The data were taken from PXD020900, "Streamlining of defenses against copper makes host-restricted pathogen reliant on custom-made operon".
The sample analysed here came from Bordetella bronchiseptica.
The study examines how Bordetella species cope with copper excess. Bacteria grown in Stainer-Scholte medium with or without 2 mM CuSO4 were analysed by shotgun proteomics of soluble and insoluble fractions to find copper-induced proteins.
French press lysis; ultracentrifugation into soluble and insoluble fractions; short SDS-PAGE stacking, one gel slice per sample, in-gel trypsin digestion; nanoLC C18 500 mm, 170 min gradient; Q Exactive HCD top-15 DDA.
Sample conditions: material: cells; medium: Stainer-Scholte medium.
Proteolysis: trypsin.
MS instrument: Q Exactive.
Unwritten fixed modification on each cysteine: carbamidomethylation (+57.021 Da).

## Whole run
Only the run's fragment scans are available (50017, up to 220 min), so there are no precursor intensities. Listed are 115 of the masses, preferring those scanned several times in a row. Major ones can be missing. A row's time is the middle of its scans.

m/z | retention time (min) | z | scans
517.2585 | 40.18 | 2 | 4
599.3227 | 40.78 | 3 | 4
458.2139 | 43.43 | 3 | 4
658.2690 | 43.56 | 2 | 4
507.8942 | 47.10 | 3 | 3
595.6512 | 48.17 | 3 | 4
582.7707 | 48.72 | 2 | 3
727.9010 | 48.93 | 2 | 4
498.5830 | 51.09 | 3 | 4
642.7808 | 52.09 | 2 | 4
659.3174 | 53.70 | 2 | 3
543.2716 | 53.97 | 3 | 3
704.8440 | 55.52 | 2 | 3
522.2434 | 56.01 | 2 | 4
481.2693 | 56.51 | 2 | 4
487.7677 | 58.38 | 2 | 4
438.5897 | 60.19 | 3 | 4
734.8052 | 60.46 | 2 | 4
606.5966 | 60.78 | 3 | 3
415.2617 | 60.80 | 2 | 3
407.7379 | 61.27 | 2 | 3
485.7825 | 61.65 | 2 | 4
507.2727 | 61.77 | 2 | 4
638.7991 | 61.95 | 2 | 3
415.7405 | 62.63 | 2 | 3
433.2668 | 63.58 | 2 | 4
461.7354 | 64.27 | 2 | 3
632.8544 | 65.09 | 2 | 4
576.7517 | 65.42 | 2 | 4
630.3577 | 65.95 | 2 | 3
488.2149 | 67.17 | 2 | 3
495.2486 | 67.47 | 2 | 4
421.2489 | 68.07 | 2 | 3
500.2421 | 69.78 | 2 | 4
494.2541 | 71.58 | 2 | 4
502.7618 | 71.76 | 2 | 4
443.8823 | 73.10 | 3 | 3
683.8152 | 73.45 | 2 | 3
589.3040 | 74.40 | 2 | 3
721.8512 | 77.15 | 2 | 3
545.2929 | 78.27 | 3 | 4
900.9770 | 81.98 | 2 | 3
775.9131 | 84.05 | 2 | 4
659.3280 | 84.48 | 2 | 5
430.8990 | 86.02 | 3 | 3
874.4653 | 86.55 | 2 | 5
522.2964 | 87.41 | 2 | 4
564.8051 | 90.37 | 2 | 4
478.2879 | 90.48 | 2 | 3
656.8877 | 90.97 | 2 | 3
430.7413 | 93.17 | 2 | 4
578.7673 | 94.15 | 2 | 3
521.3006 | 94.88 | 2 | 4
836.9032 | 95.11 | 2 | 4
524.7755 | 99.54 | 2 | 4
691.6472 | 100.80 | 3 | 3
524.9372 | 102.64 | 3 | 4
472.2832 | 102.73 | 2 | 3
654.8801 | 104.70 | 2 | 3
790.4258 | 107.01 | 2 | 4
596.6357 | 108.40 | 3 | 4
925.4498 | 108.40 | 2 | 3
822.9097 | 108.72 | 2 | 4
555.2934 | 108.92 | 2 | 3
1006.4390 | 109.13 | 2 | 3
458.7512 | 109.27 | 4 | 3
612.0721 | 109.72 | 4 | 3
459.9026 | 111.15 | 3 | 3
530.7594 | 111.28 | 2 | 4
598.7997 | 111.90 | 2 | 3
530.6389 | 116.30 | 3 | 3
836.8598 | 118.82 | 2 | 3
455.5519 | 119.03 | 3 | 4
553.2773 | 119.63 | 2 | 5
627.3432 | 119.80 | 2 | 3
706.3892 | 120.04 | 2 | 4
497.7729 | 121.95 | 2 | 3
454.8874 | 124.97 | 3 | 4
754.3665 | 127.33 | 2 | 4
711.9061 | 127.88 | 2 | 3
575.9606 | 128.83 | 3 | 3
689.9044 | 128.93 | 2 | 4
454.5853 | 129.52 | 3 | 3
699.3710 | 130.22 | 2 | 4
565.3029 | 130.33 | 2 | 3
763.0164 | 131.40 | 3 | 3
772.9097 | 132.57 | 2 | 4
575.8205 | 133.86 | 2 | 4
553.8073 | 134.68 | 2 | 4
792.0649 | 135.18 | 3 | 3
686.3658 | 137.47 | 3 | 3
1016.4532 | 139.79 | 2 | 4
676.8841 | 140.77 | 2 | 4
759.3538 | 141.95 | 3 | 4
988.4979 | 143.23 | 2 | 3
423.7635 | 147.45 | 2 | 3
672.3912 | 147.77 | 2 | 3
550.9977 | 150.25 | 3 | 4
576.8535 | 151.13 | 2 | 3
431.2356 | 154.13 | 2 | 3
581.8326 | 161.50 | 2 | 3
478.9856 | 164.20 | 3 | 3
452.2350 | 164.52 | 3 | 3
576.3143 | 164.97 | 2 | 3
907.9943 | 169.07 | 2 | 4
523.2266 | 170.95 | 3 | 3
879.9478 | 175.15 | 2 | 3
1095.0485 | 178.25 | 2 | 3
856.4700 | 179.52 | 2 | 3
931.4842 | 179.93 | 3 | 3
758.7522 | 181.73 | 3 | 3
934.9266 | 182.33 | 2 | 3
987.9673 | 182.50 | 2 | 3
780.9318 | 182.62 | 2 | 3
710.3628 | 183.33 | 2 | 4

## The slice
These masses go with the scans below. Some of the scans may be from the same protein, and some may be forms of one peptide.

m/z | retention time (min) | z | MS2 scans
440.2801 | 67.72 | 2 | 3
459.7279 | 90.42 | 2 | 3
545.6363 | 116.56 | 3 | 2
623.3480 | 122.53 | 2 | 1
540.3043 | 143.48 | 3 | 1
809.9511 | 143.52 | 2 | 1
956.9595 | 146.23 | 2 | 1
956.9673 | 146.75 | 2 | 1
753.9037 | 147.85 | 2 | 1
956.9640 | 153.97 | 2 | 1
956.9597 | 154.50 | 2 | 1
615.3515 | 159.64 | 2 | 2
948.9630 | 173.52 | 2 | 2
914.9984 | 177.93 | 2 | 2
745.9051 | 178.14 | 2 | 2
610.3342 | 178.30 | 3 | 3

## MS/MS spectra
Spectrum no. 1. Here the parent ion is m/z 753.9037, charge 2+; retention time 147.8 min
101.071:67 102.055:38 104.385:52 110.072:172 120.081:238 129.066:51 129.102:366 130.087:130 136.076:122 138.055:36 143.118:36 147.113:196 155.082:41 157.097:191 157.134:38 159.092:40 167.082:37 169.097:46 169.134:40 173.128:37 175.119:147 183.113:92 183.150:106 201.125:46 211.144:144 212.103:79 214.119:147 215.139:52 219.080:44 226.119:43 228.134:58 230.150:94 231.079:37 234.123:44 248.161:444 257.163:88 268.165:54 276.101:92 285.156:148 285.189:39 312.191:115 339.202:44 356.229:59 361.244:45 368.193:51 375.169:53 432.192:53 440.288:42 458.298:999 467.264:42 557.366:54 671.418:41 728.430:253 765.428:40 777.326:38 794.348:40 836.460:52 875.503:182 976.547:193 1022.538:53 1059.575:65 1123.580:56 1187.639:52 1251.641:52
Peak labels: y4 (458.298), y2 (248.161), a2 (129.102), y7 (728.430), imm F (120.081), y1 (147.113), y9 (976.547), b2 (157.097), y8 (875.503), int. GVGA (285.156), int. NV (214.119), int. PI (211.144), y1-NH3 (130.087), int. PIT (312.191), int. PI-CO (183.150), y2-H2O (230.150), int. GAM[Oxidation] (276.101), int. GA-CO (101.071), int. VGA (228.134), y10 (1123.580), y5 (557.366), int. VGAM[Oxidation] (375.169), int. IT (215.139), y12-CH4SO (1187.639), y12 (1251.641), int. GA (129.066), int. GNVP (368.193), y3 (361.244), int. AM[Oxidation] (219.080), b6-CH4SO (467.264), y4-H2O (440.288)
Putative peptide: VGVGAM[Oxidation]TFGNVPITK (confidence 99%)
Protein: NMT1/THI5-like protein (L490_0930, A0ABR4RGM3)

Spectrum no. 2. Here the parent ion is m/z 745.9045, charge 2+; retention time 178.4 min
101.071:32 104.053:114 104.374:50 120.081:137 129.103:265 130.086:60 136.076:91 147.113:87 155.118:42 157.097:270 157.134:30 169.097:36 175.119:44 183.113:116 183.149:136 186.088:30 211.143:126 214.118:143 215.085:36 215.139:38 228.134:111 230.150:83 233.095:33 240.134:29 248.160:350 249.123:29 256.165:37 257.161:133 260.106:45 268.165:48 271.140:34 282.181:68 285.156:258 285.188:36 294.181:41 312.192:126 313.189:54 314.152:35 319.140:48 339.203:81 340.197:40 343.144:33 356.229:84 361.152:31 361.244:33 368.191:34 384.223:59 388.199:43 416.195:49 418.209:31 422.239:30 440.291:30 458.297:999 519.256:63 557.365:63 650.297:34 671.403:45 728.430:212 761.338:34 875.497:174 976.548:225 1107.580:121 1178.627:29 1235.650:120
Against scan 1, this peptide measures about 16.00 Da lighter. Shared peaks include scan 1's y1, y2, y3, y4, y5, y7, y8 and y9. Moved by the same mass: scan 1's y10 to 1107.580, y12 to 1235.650.
Peak labels: y4 (458.297), y2 (248.160), b2 (157.097), a2 (129.103), int. GVGA (285.156), y9 (976.548), y7 (728.430), y8 (875.497), int. NV (214.118), imm F (120.081), int. PI-CO (183.149), int. PIT (312.192), int. PI (211.143), y10 (1107.580), y12 (1235.650), imm M (104.053), int. VGA (228.134), y1 (147.113), a5 (356.229), y2-H2O (230.150), y5 (557.365), y1-NH3 (130.086), b5 (384.223), b4 (313.189), int. FGN (319.140), int. GAM (260.106), y6 (671.403), int. PIT-H2O (294.181), int. IT (215.139), b3 (256.165), int. MT-H2O (215.085), int. GNV (271.140), int. GNVP (368.191), y3 (361.244), int. MT (233.095), int. FGNV (418.209), int. GAMT (361.152), y4-H2O (440.291), int. TF (249.123), y11 (1178.627)
Putative peptide: VGVGAMTFGNVPITK (confidence 99%)
Protein: NMT1/THI5-like protein (L490_0930, A0ABR4RGM3)

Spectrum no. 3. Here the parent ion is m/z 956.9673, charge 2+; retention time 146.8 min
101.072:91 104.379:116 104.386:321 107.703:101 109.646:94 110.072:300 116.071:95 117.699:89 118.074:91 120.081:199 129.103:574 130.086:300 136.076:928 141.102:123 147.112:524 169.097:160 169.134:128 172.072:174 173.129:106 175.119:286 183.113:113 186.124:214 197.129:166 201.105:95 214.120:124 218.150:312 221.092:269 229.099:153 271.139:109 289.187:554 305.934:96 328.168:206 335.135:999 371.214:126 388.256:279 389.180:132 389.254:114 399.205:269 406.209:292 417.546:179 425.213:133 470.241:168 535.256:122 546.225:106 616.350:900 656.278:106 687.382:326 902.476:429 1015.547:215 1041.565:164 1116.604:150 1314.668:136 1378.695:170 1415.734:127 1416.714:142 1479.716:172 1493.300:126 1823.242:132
Peak labels: b3 (335.135), imm Y (136.076), y6 (616.350), y1-H2O (129.103), y3 (289.187), y1 (147.112), y9 (902.476), y7 (687.382), y2 (218.150), y1-NH3 (130.086), y4 (388.256), b2 (221.092), int. APMV (399.205), y10 (1015.547), int. NV-CO (186.124), int. PMV (328.168), int. GN (172.072), y14 (1479.716), int. PMVAA (470.241), int. AP (169.097), int. PM (229.099), y11 (1116.604), y13-CH4SO (1314.668), int. NV (214.120), int. AP-CO (141.102), b5 (535.256), int. GNV (271.139), int. PM-CO (201.105), imm Q (101.072)
Putative peptide: YGNVTDM[Oxidation]TLSQAPMVAAK (confidence 90%)
Protein: NMT1/THI5-like protein (L490_0930, A0ABR4RGM3)

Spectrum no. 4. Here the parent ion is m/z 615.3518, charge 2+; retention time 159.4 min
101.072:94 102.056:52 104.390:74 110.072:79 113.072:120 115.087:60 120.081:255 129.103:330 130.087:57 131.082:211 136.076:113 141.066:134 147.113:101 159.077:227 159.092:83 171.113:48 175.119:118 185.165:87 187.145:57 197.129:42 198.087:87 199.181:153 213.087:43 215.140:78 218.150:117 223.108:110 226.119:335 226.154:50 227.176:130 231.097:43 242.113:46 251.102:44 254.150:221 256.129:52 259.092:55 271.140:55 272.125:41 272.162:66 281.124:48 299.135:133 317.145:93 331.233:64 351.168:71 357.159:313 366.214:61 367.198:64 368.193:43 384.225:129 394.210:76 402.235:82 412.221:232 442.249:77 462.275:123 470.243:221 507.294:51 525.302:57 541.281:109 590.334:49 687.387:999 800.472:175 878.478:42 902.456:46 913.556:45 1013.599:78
Peak labels: y6 (687.387), y1-H2O (129.103), int. PQM (357.159), b5-H2O (412.221), b2 (159.077), int. IPQM (470.243), int. GTL-H2O (254.150), a2 (131.082), y7 (800.472), b2-H2O (141.066), b4-H2O (299.135), y4 (462.275), y2 (218.150), int. PQMLA (541.281), y1 (147.113), imm Q (101.072), b4 (317.145), b3-H2O (198.087), int. GTL (272.162), y3 (331.233), b6-H2O (525.302), y1-NH3 (130.087), y5 (590.334), y8 (913.556)
Putative peptide: GTGTLIPQMLAK (confidence 99%)
Protein: NMT1/THI5-like protein (L490_0930, A0ABR4RGM3)

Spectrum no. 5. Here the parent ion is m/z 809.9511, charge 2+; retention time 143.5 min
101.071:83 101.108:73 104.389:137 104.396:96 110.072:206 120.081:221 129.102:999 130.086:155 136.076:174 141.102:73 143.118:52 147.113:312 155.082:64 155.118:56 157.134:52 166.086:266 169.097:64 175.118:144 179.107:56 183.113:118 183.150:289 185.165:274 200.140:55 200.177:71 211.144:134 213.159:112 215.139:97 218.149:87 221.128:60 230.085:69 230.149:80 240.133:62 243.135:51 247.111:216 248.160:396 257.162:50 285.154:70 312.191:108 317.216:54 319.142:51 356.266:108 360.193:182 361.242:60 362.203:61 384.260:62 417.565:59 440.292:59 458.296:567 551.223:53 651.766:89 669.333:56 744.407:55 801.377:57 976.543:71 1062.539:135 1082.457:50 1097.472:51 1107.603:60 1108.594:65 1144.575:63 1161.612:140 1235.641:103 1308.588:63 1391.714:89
Against scan 2, this peptide measures about 128.09 Da heavier. The peaks in common include scan 2's y1, y2, y3, y4, y9 and y12. Shifted by that mass: that scan's b3 to 384.260 (b4 here).
Peak labels: y1-H2O (129.102), y4 (458.296), y2 (248.160), y1 (147.113), imm F (120.081), y1-NH3 (130.086), b12 (1161.612), b11 (1062.539), b2-NH3 (211.144), int. PIT (312.191), a4 (356.266), y12 (1235.641), y2-H2O (230.149), a1 (101.108), a2 (200.177), y9 (976.543), int. GVGA (285.154), b12-NH3 (1144.575), b4 (384.260), y3 (361.242), y4-H2O (440.292), b8 (744.407), int. FGN (319.142)
Putative peptide: KVGVGAMTFGNVPITK (confidence 99%)
Protein: NMT1/THI5-like protein (L490_0930, A0ABR4RGM3)

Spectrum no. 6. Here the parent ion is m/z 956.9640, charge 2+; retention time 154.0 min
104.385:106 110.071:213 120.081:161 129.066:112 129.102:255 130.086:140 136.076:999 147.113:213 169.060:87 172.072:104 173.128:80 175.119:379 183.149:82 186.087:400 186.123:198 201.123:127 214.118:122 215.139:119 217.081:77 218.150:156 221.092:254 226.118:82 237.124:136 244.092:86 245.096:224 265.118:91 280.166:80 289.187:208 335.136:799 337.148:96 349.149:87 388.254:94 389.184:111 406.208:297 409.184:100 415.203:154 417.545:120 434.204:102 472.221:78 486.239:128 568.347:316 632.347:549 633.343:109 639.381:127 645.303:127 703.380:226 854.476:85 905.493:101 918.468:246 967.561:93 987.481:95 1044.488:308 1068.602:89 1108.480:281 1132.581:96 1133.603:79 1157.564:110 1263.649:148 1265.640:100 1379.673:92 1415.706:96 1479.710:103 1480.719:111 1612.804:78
Same precursor as scan 3, but 7 min later. A modification may sit on another residue here, which would move the fragments between the two sites. Shared peaks include scan 3's b2, b3, y1, y2, y3, y4 and y14.
Peak labels: imm Y (136.076), b3 (335.136), y6 (632.347), y6-CH4SO (568.347), a4 (406.208), y1-H2O (129.102), b2 (221.092), y9 (918.468), y7 (703.380), y1 (147.113), y3 (289.187), y2 (218.150), int. APM[Oxidation]V (415.203), y12 (1263.649), y1-NH3 (130.086), int. PM[Oxidation]VAA (486.239), y7-CH4SO (639.381), y2-NH3 (201.123), y14 isotope (1480.719), int. M[Oxidation]VAA (389.184), y14 (1479.710), b4 (434.204), y4 (388.254), y10-CH4SO (967.561), y11-CH4SO (1068.602), y9-CH4SO (854.476)
Putative peptide: YGNVTDMTLSQAPM[Oxidation]VAAK (confidence 99%)
Protein: NMT1/THI5-like protein (L490_0930, A0ABR4RGM3)

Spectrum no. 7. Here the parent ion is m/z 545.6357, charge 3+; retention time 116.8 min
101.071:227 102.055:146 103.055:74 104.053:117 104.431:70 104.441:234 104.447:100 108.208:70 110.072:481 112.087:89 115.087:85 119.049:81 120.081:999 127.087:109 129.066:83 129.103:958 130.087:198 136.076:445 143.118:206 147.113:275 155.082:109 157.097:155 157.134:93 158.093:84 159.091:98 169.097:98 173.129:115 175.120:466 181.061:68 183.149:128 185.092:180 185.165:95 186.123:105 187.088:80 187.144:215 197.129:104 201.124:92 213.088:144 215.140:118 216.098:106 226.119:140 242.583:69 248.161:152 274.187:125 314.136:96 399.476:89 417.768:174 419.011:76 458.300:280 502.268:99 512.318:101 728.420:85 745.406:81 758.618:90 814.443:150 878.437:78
Compared with scan 5, the neutral mass is about 16.00 Da heavier. The peaks in common include that scan's y1, y2 and y4.
Peak labels: imm F (120.081), y1-H2O (129.103), y4 (458.300), y1 (147.113), y1-NH3 (130.087), y2 (248.161), imm M (104.053), b6 (512.318), y7 (728.420)
Putative peptide: KVGVGAM[Oxidation]TFGNVPITK (confidence 90%)
Protein: NMT1/THI5-like protein (L490_0930, A0ABR4RGM3)

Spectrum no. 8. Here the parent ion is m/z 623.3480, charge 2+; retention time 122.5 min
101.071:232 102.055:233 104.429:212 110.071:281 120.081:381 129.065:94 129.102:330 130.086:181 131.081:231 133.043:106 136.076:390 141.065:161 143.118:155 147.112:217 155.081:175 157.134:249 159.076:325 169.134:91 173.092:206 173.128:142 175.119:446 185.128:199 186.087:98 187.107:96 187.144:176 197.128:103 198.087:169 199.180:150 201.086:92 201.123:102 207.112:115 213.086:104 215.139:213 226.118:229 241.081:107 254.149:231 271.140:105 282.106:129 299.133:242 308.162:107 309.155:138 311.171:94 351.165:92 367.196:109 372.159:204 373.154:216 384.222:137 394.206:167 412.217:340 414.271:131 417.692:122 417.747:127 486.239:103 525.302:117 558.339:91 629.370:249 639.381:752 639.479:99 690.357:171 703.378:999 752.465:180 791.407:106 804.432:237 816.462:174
Relative to scan 4, this peptide measures about 15.99 Da heavier. The peaks in common include scan 4's b2 and y1. Shifted by that mass: scan 4's y6 to 703.378, y7 to 816.462.
Peak labels: y6 (703.378), y6-CH4SO (639.381), b5-H2O (412.217), y1-H2O (129.102), b2 (159.076), b4-H2O (299.133), imm Q (101.071), a2 (131.081), y1 (147.112), int. PQM[Oxidation] (373.154), y1-NH3 (130.086), y7-CH4SO (752.465), y7 (816.462), b3-H2O (198.087), b2-H2O (141.065), y4-CH4SO (414.271), b6-H2O (525.302), int. IPQM[Oxidation] (486.239), y2-NH3 (201.123)
Putative peptide: GTGTLIPQM[Oxidation]LAK (confidence 90%)
Protein: NMT1/THI5-like protein (L490_0930, A0ABR4RGM3)

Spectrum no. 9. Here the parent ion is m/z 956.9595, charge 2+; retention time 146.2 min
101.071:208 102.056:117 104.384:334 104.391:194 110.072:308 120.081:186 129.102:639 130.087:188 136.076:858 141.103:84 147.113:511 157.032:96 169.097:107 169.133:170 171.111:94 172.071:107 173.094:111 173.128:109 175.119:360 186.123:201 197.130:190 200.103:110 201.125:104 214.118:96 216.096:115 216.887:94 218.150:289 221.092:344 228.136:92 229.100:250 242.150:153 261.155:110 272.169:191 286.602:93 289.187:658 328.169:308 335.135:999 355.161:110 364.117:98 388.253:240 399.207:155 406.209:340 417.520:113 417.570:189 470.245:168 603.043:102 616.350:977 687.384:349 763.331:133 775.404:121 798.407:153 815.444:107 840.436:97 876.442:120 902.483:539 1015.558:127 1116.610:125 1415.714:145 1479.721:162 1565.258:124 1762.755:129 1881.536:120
The same precursor as scan 6, but 8 min earlier. A modification may sit on another residue here, which would move the fragments between the two sites. The peaks in common include that scan's b2, b3, y1, y2, y3, y4 and y14.
Peak labels: b3 (335.135), y6 (616.350), imm Y (136.076), y3 (289.187), y1-H2O (129.102), y9 (902.483), y1 (147.113), y7 (687.384), b2 (221.092), int. PMV (328.169), y2 (218.150), int. PM (229.100), y4 (388.253), imm Q (101.071), int. NV-CO (186.123), y1-NH3 (130.087), int. PMVAA (470.245), y14 (1479.721), int. APMV (399.207), int. VAA (242.150), y14-CH4SO (1415.714), y10 (1015.558), y11 (1116.610), int. SQ (216.096), int. QA (200.103), int. GN (172.071), y8 (815.444), int. AP (169.097), y2-NH3 (201.125), int. TDM[Oxidation] (364.117), int. NV (214.118), int. VA (171.111), int. AP-CO (141.103)
Putative peptide: YGNVTDM[Oxidation]TLSQAPMVAAK (confidence 99%)
Protein: NMT1/THI5-like protein (L490_0930, A0ABR4RGM3)

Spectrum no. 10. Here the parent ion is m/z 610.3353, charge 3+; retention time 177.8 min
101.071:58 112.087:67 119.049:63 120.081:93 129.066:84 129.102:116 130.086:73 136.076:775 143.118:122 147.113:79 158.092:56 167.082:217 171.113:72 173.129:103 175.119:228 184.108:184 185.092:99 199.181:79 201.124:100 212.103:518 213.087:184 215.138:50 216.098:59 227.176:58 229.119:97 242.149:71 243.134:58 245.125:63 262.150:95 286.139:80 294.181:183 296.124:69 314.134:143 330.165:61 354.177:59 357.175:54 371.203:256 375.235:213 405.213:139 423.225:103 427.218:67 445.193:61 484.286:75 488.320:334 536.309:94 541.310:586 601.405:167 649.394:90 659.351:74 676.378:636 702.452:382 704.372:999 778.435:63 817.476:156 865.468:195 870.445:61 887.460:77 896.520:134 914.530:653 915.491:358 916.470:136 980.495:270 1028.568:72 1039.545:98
Peak labels: b6 (704.372), imm Y (136.076), y8 (914.530), a6 (676.378), b5 (541.310), int. PN (212.103), y6 (702.452), y4 (488.320), b3 (371.203), y1 (175.119), y3 (375.235), int. PD (213.087), int. PN-CO (184.108), y5 (601.405), y7 (817.476), int. PDT (314.134), y8-H2O (896.520), int. IG-CO (143.118), int. IS-CO (173.129), int. IS (201.124), int. PD-CO (185.092), int. DI (229.119), y2 (262.150), int. DIG (286.139), int. LI-CO (199.181), b4 (484.286), y9 (1028.568), int. IG (171.113), int. PDT-H2O (296.124), int. PDTL (427.218), imm R-NH3 (112.087), y2-NH3 (245.125), int. DTL (330.165), b3-NH3 (354.177), int. LI (227.176), y1-NH3 (158.092), int. TL (215.138)
Putative peptide: RVDIGYPNPDTLIISR (confidence 99%)
Protein: NMT1/THI5-like protein (L490_0930, A0ABR4RGM3)
Probably co-isolated: AGLDSELIEFK/2 at m/z 611.32, with b2 (129.066), y1 (147.113), b3 (242.149), y2 (294.181), b4 (357.175), y3 (423.225), y4 (536.309), y5 (649.394), y6 (778.435), y7 (865.468), y8 (980.495)

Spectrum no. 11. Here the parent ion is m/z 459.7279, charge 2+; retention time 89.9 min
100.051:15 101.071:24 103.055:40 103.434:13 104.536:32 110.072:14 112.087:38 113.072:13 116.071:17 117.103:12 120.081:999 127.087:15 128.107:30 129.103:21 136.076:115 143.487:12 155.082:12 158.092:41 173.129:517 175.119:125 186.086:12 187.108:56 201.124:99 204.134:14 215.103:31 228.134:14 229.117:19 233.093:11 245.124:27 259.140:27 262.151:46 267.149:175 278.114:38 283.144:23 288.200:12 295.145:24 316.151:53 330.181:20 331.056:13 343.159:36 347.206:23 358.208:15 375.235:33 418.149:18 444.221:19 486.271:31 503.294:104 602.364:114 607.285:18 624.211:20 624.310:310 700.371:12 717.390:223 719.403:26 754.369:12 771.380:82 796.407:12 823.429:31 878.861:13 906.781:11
Peak labels: imm F (120.081), y5 (624.310), a2 (267.149), y1 (175.119), imm Y (136.076), y6 (771.380), y1-NH3 (158.092), int. YN (278.114), imm R-NH3 (112.087), y2-NH3 (259.140), b2 (295.145), y3 (347.206), y3-NH3 (330.181), y4-NH3 (444.221), y5-NH3 (607.285), int. NA (186.086)
Putative peptide: FFYNATR (confidence 95%)
Protein: NMT1/THI5-like protein (L490_0930, A0ABR4RGM3)
Probably co-isolated: SLDVQISR/2 at m/z 459.26, with b2 (201.124), y2 (262.151), b3 (316.151), y3 (375.235), y4 (503.294), y5 (602.364), y6 (717.390)

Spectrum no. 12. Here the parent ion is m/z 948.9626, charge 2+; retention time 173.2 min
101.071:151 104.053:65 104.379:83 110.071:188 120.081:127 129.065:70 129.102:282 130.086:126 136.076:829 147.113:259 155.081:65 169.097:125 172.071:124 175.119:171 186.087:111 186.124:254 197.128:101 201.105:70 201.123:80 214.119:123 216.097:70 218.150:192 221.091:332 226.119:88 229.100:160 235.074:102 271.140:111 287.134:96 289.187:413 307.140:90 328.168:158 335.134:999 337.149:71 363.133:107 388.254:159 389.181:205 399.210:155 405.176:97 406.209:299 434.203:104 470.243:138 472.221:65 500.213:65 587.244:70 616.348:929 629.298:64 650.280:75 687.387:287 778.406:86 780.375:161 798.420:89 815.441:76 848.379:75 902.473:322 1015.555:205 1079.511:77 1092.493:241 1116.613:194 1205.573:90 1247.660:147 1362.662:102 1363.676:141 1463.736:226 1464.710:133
Relative to scan 9, this peptide measures about 15.99 Da lighter. Shared peaks include scan 9's y3, y4, y6, y7, y8, y9, y10 and y11. Moved by the same mass: that scan's y14 to 1463.736.
Peak labels: b3 (335.134), y6 (616.348), imm Y (136.076), y3 (289.187), b2 (221.091), y9 (902.473), a4 (406.209), y7 (687.387), y1-H2O (129.102), y1 (147.113), int. NV-CO (186.124), y14 (1463.736), y10 (1015.555), y11 (1116.613), y2 (218.150), int. PM (229.100), y4 (388.254), int. PMV (328.168), imm Q (101.071), y12 (1247.660), y13 isotope (1363.676), int. PMVAA (470.243), y1-NH3 (130.086), int. AP (169.097), int. GN (172.071), int. NV (214.119), int. GNV (271.140), b4 (434.203), y13 (1362.662), int. SQA (287.134), a3 (307.140), y8-NH3 (798.420), y2-NH3 (201.123), y8 (815.441), b6 (650.280), int. PM-CO (201.105), int. SQ (216.097), imm M (104.053)
Putative peptide: YGNVTDMTLSQAPMVAAK (confidence 99%)
Protein: NMT1/THI5-like protein (L490_0930, A0ABR4RGM3)

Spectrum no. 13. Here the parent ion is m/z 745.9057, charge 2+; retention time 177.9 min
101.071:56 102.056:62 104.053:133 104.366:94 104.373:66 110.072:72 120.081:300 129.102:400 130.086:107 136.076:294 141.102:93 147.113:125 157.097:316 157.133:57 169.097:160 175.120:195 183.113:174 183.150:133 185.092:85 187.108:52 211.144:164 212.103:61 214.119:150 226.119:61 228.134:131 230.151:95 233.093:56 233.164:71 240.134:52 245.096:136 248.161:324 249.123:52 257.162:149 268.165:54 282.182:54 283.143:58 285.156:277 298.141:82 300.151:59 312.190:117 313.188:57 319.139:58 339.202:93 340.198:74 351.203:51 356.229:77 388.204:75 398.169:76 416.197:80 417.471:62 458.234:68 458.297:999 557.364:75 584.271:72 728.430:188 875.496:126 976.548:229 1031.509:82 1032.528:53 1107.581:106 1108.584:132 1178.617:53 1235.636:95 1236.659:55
The same precursor as scan 2. Shared peaks include scan 2's y4, y5, y7, y8, y9, y10, y11 and y12.
Peak labels: y4 (458.297), a2 (129.102), y2 (248.161), b2 (157.097), imm F (120.081), int. GVGA (285.156), y9 (976.548), y7 (728.430), int. PI (211.144), int. NV (214.119), int. PI-CO (183.150), imm M (104.053), y10 isotope (1108.584), int. VGA (228.134), y8 (875.496), y1 (147.113), int. PIT (312.190), y1-NH3 (130.086), y10 (1107.581), y2-H2O (230.151), y12 (1235.636), y5 (557.364), int. FGN (319.139), b4 (313.188), int. MT (233.093), y11 (1178.617), int. TF (249.123)
Putative peptide: VGVGAMTFGNVPITK (confidence 99%)
Protein: NMT1/THI5-like protein (L490_0930, A0ABR4RGM3)

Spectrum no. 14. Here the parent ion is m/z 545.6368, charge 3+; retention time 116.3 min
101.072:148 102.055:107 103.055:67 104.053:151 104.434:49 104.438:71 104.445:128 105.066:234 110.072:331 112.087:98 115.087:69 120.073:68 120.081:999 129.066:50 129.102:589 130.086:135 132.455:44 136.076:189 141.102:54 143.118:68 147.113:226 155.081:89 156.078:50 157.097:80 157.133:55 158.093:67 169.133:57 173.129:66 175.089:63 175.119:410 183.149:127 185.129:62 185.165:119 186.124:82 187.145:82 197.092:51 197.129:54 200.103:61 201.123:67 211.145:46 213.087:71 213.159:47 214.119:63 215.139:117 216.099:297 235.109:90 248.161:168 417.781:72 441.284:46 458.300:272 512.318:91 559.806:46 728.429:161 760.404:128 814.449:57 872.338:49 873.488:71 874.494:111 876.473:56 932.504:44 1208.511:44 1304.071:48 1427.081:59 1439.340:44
Same precursor as scan 7. Shared peaks include scan 7's b6, y1, y2, y4 and y7.
Peak labels: imm F (120.081), y1-H2O (129.102), y4 (458.300), y1 (147.113), y2 (248.161), y7 (728.429), imm M (104.053), y1-NH3 (130.086), b8 (760.404), b6 (512.318), int. GVG (214.119), b2-NH3 (211.145), b5 (441.284)
Putative peptide: KVGVGAM[Oxidation]TFGNVPITK (confidence 90%)
Protein: NMT1/THI5-like protein (L490_0930, A0ABR4RGM3)

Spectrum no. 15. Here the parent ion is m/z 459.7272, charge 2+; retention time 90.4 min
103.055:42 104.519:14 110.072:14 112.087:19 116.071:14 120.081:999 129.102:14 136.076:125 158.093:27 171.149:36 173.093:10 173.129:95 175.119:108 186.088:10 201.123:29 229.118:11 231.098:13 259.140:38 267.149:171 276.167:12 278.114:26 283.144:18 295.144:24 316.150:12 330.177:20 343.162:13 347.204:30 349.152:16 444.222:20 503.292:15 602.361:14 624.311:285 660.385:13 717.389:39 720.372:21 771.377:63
Same precursor as scan 11. Shared peaks include that scan's b2, y1, y3, y5 and y6.
Peak labels: imm F (120.081), y5 (624.311), a2 (267.149), imm Y (136.076), y1 (175.119), y6 (771.377), y2-NH3 (259.140), y3 (347.204), y1-NH3 (158.093), int. YN (278.114), b2 (295.144), y4-NH3 (444.222), y3-NH3 (330.177), imm R-NH3 (112.087), int. YNA (349.152), y2 (276.167), int. AT (173.093), int. NA (186.088)
Putative peptide: FFYNATR (confidence 99%)
Protein: NMT1/THI5-like protein (L490_0930, A0ABR4RGM3)
Probably co-isolated: SLDVQISR/2 at m/z 459.26, with b2 (201.123), b3 (316.150), y4 (503.292), y5 (602.361), y6 (717.389)

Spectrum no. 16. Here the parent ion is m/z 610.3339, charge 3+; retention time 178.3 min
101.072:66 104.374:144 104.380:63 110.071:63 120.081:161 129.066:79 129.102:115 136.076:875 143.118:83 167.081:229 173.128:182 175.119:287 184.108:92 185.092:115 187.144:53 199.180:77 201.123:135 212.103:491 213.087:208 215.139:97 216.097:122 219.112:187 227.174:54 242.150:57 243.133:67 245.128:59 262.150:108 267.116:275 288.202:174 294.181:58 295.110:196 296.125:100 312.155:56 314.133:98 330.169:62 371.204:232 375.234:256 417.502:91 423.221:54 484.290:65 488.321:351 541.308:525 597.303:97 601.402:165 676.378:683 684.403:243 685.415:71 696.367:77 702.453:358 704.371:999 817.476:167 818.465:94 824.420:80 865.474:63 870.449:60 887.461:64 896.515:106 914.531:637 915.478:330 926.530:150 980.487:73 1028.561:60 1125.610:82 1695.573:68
Same precursor as scan 10. Recurring here: that scan's y2, y3, y4, y5, y6, y7, y8 and y9.
Peak labels: b6 (704.371), imm Y (136.076), a6 (676.378), y8 (914.531), b5 (541.308), int. PN (212.103), y6 (702.453), y4 (488.321), b8 (915.478), y1 (175.119), y3 (375.234), b3 (371.204), int. PD (213.087), int. IS-CO (173.128), y7 (817.476), y5 (601.402), b2-NH3²⁺ (120.081), int. IS (201.123), int. PD-CO (185.092), y2 (262.150), y8-H2O (896.515), int. PDT-H2O (296.125), int. PDT (314.133), int. TL (215.139), int. PN-CO (184.108), y10 (1125.610), int. LI-CO (199.180), y6-NH3 (685.415), b4 (484.290), y9 (1028.561), y2-NH3 (245.128), int. LI (227.174), int. TL-CO (187.144)
Putative peptide: RVDIGYPNPDTLIISR (confidence 99%)
Protein: NMT1/THI5-like protein (L490_0930, A0ABR4RGM3)

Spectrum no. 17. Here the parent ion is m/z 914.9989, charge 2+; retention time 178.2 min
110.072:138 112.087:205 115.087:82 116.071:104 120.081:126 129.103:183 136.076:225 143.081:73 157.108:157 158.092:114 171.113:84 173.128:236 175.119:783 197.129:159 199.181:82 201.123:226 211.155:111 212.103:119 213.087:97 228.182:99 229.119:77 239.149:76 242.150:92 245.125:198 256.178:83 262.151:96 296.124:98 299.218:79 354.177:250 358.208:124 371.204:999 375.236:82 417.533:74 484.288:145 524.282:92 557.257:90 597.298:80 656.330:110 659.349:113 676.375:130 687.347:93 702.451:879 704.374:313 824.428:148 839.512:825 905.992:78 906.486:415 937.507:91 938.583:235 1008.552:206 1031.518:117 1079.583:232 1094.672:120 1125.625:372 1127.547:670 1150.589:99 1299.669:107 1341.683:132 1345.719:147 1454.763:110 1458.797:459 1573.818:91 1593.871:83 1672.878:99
The same neutral mass as scan 10, in a different charge state and at about the same time. Shared peaks include that scan's b3, b4, b6, y1, y2, y3 and y6.
Peak labels: b3 (371.204), y6 (702.451), y1 (175.119), b10 (1127.547), y13 (1458.797), precursor-NH3²⁺ (906.486), y10 (1125.625), b6 (704.374), b3-NH3 (354.177), imm Y (136.076), imm R-NH3 (112.087), y2-NH3 (245.125), y1-H2O (157.108), y12 (1345.719), b4 (484.288), b12 (1341.683), a6 (676.375), y3-NH3 (358.208), int. PN (212.103), y1-NH3 (158.092), b13 (1454.763), a2 (228.182), y15 (1672.878), int. PD (213.087), y2 (262.151), b6-NH3 (687.347), b5-NH3 (524.282), y14 (1573.818), int. IG (171.113), b2 (256.178), y3 (375.236), precursor-H2O²⁺ (905.992), int. DI (229.119), b2-NH3 (239.149)
Putative peptide: RVDIGYPNPDTLIISR (confidence 99%)
Protein: NMT1/THI5-like protein (L490_0930, A0ABR4RGM3)
Probably co-isolated: SLESDGYAAIQVTYGTR/2 at m/z 915.95, with b2 (201.123), y5 (597.298), y7 (824.428), y8 (937.507), y9 (1008.552), y10 (1079.583), y12 (1299.669)

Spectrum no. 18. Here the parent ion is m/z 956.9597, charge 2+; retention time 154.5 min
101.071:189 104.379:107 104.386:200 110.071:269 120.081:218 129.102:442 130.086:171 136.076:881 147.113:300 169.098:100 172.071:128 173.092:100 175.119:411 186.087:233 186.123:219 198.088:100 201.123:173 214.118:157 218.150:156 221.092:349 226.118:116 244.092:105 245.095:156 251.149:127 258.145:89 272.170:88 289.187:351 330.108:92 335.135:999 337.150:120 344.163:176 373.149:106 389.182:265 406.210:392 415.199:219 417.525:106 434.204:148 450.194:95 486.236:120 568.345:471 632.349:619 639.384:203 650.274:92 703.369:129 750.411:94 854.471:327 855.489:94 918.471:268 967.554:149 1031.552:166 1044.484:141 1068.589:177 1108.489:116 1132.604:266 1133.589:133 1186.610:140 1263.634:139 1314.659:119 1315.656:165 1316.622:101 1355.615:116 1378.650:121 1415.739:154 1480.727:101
Same precursor as scan 9, but 8 min later. A modification may sit on another residue here, which would move the fragments between the two sites. Recurring here: that scan's b2, b3, y1, y2 and y3.
Peak labels: b3 (335.135), imm Y (136.076), y6 (632.349), y6-CH4SO (568.345), y1-H2O (129.102), a4 (406.210), y3 (289.187), b2 (221.092), y9-CH4SO (854.471), y1 (147.113), y9 (918.471), y11 (1132.604), int. APM[Oxidation]V (415.199), y7-CH4SO (639.384), imm Q (101.071), int. PM[Oxidation]V (344.163), y2-NH3 (201.123), y1-NH3 (130.086), y10 (1031.552), y2 (218.150), y10-CH4SO (967.554), b4 (434.204), y12 (1263.634), int. PM[Oxidation]VAA (486.236), b6 (650.274)
Putative peptide: YGNVTDMTLSQAPM[Oxidation]VAAK (confidence 99%)
Protein: NMT1/THI5-like protein (L490_0930, A0ABR4RGM3)

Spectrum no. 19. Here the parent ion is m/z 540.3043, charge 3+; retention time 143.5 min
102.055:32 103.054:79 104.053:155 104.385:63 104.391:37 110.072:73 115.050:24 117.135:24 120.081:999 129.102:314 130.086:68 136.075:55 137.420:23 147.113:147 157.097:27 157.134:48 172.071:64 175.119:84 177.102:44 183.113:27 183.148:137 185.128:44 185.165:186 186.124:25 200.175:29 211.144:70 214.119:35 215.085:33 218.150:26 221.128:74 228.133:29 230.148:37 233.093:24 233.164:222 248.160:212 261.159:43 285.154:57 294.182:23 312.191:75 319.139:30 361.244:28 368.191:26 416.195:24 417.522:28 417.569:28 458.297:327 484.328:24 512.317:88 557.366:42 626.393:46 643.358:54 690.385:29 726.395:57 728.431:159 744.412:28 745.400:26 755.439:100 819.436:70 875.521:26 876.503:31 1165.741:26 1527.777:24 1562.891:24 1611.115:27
The same neutral mass as scan 5, at another charge and at about the same time. Shared peaks include scan 5's b8, y1, y2, y3 and y4.
Peak labels: imm F (120.081), y4 (458.297), y1-H2O (129.102), y2 (248.160), y7 (728.431), imm M (104.053), y1 (147.113), b6 (512.317), int. PIT (312.191), b2-NH3 (211.144), y1-NH3 (130.086), int. GN (172.071), int. GVGA (285.154), b8-H2O (726.395), b7 (643.358), y5 (557.366), y2-H2O (230.148), int. NV (214.119), int. FGN (319.139), a2 (200.175), int. VGA (228.133), y3 (361.244), b8 (744.412), int. VG (157.097), int. GNVP (368.191), int. NV-CO (186.124), int. PIT-H2O (294.182)
Putative peptide: KVGVGAMTFGNVPITK (confidence 99%)
Protein: NMT1/THI5-like protein (L490_0930, A0ABR4RGM3)

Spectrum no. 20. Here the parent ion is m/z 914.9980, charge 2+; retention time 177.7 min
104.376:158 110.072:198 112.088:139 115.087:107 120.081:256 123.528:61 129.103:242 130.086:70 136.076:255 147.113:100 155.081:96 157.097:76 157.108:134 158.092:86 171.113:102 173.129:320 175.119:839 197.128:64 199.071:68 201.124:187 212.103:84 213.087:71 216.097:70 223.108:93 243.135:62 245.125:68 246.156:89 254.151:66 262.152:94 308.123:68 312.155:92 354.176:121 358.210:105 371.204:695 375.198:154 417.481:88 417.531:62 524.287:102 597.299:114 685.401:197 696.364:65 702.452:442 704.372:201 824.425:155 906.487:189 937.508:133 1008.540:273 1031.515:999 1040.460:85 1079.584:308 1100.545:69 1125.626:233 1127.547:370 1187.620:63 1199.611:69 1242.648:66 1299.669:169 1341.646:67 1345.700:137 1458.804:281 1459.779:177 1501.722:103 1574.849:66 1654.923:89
The same neutral mass as scan 16, at another charge. Recurring here: that scan's b3, b6, y1, y2, y6 and y10.
Peak labels: y1 (175.119), b3 (371.204), y6 (702.452), b10 (1127.547), y13 (1458.804), imm Y (136.076), y10 (1125.626), b6 (704.372), precursor-NH3²⁺ (906.487), imm R-NH3 (112.088), y12 (1345.700), y1-H2O (157.108), b3-NH3 (354.176), y3-NH3 (358.210), b5-NH3 (524.287), y2 (262.152), y1-NH3 (158.092), y2-NH3 (245.125)
Putative peptide: RVDIGYPNPDTLIISR (confidence 90%)
Protein: NMT1/THI5-like protein (L490_0930, A0ABR4RGM3)
Probably co-isolated: SLESDGYAAIQVTYGTR/2 at m/z 915.95, with b2 (201.124), y5 (597.299), y6 (696.364), y7 (824.425), y8 (937.508), y10 (1079.584), y11 (1242.648), y12 (1299.669), y14 (1501.722)

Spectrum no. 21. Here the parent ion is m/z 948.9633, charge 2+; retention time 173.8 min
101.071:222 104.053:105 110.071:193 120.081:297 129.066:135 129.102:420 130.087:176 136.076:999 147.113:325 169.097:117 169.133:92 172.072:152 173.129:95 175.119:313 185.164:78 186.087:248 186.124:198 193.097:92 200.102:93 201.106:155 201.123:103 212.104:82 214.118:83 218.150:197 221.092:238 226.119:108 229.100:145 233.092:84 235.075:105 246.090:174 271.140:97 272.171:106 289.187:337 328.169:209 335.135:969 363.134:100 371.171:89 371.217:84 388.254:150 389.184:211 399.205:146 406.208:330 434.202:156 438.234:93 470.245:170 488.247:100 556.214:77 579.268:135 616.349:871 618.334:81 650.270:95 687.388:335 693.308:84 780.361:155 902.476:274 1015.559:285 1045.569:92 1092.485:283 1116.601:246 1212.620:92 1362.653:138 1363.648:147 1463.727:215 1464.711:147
The same precursor as scan 12. The peaks in common include scan 12's y3, y4, y6, y7, y9, y10, y11 and y14.
Peak labels: imm Y (136.076), b3 (335.135), y6 (616.349), y1-H2O (129.102), y3 (289.187), y7 (687.388), a4 (406.208), y1 (147.113), y10 (1015.559), y9 (902.476), y11 (1116.601), b2 (221.092), imm Q (101.071), y14 (1463.727), int. PMV (328.169), int. NV-CO (186.124), y2 (218.150), y1-NH3 (130.087), int. PMVAA (470.245), b4 (434.202), int. PM-CO (201.106), int. GN (172.072), y4 (388.254), int. APMV (399.205), int. PM (229.100), int. AP (169.097), imm M (104.053), y2-NH3 (201.123), int. GNV (271.140), b6 (650.270), int. QA (200.102), a2 (193.097), int. NV (214.118)
Putative peptide: YGNVTDMTLSQAPMVAAK (confidence 99%)
Protein: NMT1/THI5-like protein (L490_0930, A0ABR4RGM3)

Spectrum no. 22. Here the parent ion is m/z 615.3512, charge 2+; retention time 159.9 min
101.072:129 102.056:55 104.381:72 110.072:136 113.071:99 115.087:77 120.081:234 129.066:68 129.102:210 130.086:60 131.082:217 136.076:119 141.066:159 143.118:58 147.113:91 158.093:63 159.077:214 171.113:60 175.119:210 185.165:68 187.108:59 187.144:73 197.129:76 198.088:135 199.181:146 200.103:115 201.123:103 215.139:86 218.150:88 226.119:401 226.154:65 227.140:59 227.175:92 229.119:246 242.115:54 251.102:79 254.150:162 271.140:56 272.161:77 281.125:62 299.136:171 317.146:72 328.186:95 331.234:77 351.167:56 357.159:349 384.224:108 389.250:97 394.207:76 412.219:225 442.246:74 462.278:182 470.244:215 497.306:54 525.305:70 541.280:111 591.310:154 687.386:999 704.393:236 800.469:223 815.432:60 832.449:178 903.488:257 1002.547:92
Same precursor as scan 4. The peaks in common include scan 4's b2, b4, y1, y2, y3, y4, y6 and y7.
Peak labels: y6 (687.386), int. PQM (357.159), b5-H2O (412.219), y7 (800.469), a2 (131.082), int. IPQM (470.244), b2 (159.077), y1-H2O (129.102), y4 (462.278), b4-H2O (299.136), int. GTL-H2O (254.150), b2-H2O (141.066), b3-H2O (198.088), imm Q (101.072), int. PQMLA (541.280), y2-NH3 (201.123), y1 (147.113), y2 (218.150), y3 (331.234), int. GTL (272.161), b4 (317.146), b6-H2O (525.305), y1-NH3 (130.086)
Putative peptide: GTGTLIPQMLAK (confidence 99%)
Protein: NMT1/THI5-like protein (L490_0930, A0ABR4RGM3)
Probably co-isolated: LDVAQISDITR/2 at m/z 615.84, with y1 (175.119), b2 (229.119), b3 (328.186), y3 (389.250), y5 (591.310), y6 (704.393), y7 (832.449), y8 (903.488)

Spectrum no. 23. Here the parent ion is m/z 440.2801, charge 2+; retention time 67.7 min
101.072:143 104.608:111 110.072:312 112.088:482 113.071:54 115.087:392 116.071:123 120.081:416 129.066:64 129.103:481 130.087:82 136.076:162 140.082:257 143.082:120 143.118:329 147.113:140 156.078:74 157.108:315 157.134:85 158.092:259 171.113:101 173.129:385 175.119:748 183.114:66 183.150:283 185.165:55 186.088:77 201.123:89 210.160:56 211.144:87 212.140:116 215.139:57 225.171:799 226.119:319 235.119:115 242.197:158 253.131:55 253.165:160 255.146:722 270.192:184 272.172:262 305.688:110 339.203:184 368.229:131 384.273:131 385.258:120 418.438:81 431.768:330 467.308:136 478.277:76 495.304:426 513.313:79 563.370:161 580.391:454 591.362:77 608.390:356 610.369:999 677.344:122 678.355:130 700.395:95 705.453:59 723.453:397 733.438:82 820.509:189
Peak labels: y5 (610.369), y1 (175.119), y2-NH3 (255.146), imm R-NH3 (112.088), a5 (580.391), b4 (495.304), y6 (723.453), b5 (608.390), precursor-NH3²⁺ (431.768), y1-H2O (157.108), y2 (272.172), y1-NH3 (158.092), b2 (270.192), int. LPQ (339.203), b2-NH3 (253.165), a2 (242.197), imm Q (101.072), a4 (467.308), y3-NH3 (368.229), y3 (385.258), y5²⁺ (305.688), y4 (513.313), b5-NH3 (591.362), b4-NH3 (478.277)
Putative peptide: RLPQLPR (confidence 99%)
Protein: NMT1/THI5-like protein (L490_0930, A0ABR4RGM3)

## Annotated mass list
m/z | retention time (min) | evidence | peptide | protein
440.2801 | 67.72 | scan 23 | RLPQLPR | NMT1/THI5-like protein (A0ABR4RGM3)
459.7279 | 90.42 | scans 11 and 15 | FFYNATR | NMT1/THI5-like protein (A0ABR4RGM3)
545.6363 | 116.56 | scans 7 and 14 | KVGVGAM[Oxidation]TFGNVPITK | NMT1/THI5-like protein (A0ABR4RGM3)
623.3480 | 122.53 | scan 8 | GTGTLIPQM[Oxidation]LAK | NMT1/THI5-like protein (A0ABR4RGM3)
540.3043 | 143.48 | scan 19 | KVGVGAMTFGNVPITK | NMT1/THI5-like protein (A0ABR4RGM3)
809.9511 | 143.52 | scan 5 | KVGVGAMTFGNVPITK | NMT1/THI5-like protein (A0ABR4RGM3)
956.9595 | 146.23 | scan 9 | YGNVTDM[Oxidation]TLSQAPMVAAK | NMT1/THI5-like protein (A0ABR4RGM3)
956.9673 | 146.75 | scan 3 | YGNVTDM[Oxidation]TLSQAPMVAAK | NMT1/THI5-like protein (A0ABR4RGM3)
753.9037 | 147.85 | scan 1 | VGVGAM[Oxidation]TFGNVPITK | NMT1/THI5-like protein (A0ABR4RGM3)
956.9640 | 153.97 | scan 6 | YGNVTDMTLSQAPM[Oxidation]VAAK | NMT1/THI5-like protein (A0ABR4RGM3)
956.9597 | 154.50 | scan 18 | YGNVTDMTLSQAPM[Oxidation]VAAK | NMT1/THI5-like protein (A0ABR4RGM3)
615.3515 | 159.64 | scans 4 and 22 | GTGTLIPQMLAK | NMT1/THI5-like protein (A0ABR4RGM3)
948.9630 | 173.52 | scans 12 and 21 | YGNVTDMTLSQAPMVAAK | NMT1/THI5-like protein (A0ABR4RGM3)
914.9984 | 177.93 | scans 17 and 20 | RVDIGYPNPDTLIISR | NMT1/THI5-like protein (A0ABR4RGM3)
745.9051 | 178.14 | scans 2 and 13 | VGVGAMTFGNVPITK | NMT1/THI5-like protein (A0ABR4RGM3)
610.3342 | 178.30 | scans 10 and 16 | RVDIGYPNPDTLIISR | NMT1/THI5-like protein (A0ABR4RGM3)

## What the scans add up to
- Scans 1, 2, 3, 4, 5, 6, 7, 8, 9, 10, 11, 12, 13, 14, 15, 16, 17, 18, 19, 20, 21, 22 and 23: 7 peptides of NMT1/THI5-like protein (L490_0930, A0ABR4RGM3). These scans cover residues 34-51, 70-97, 108-114, 138-153 and 205-211 of its 358 residues.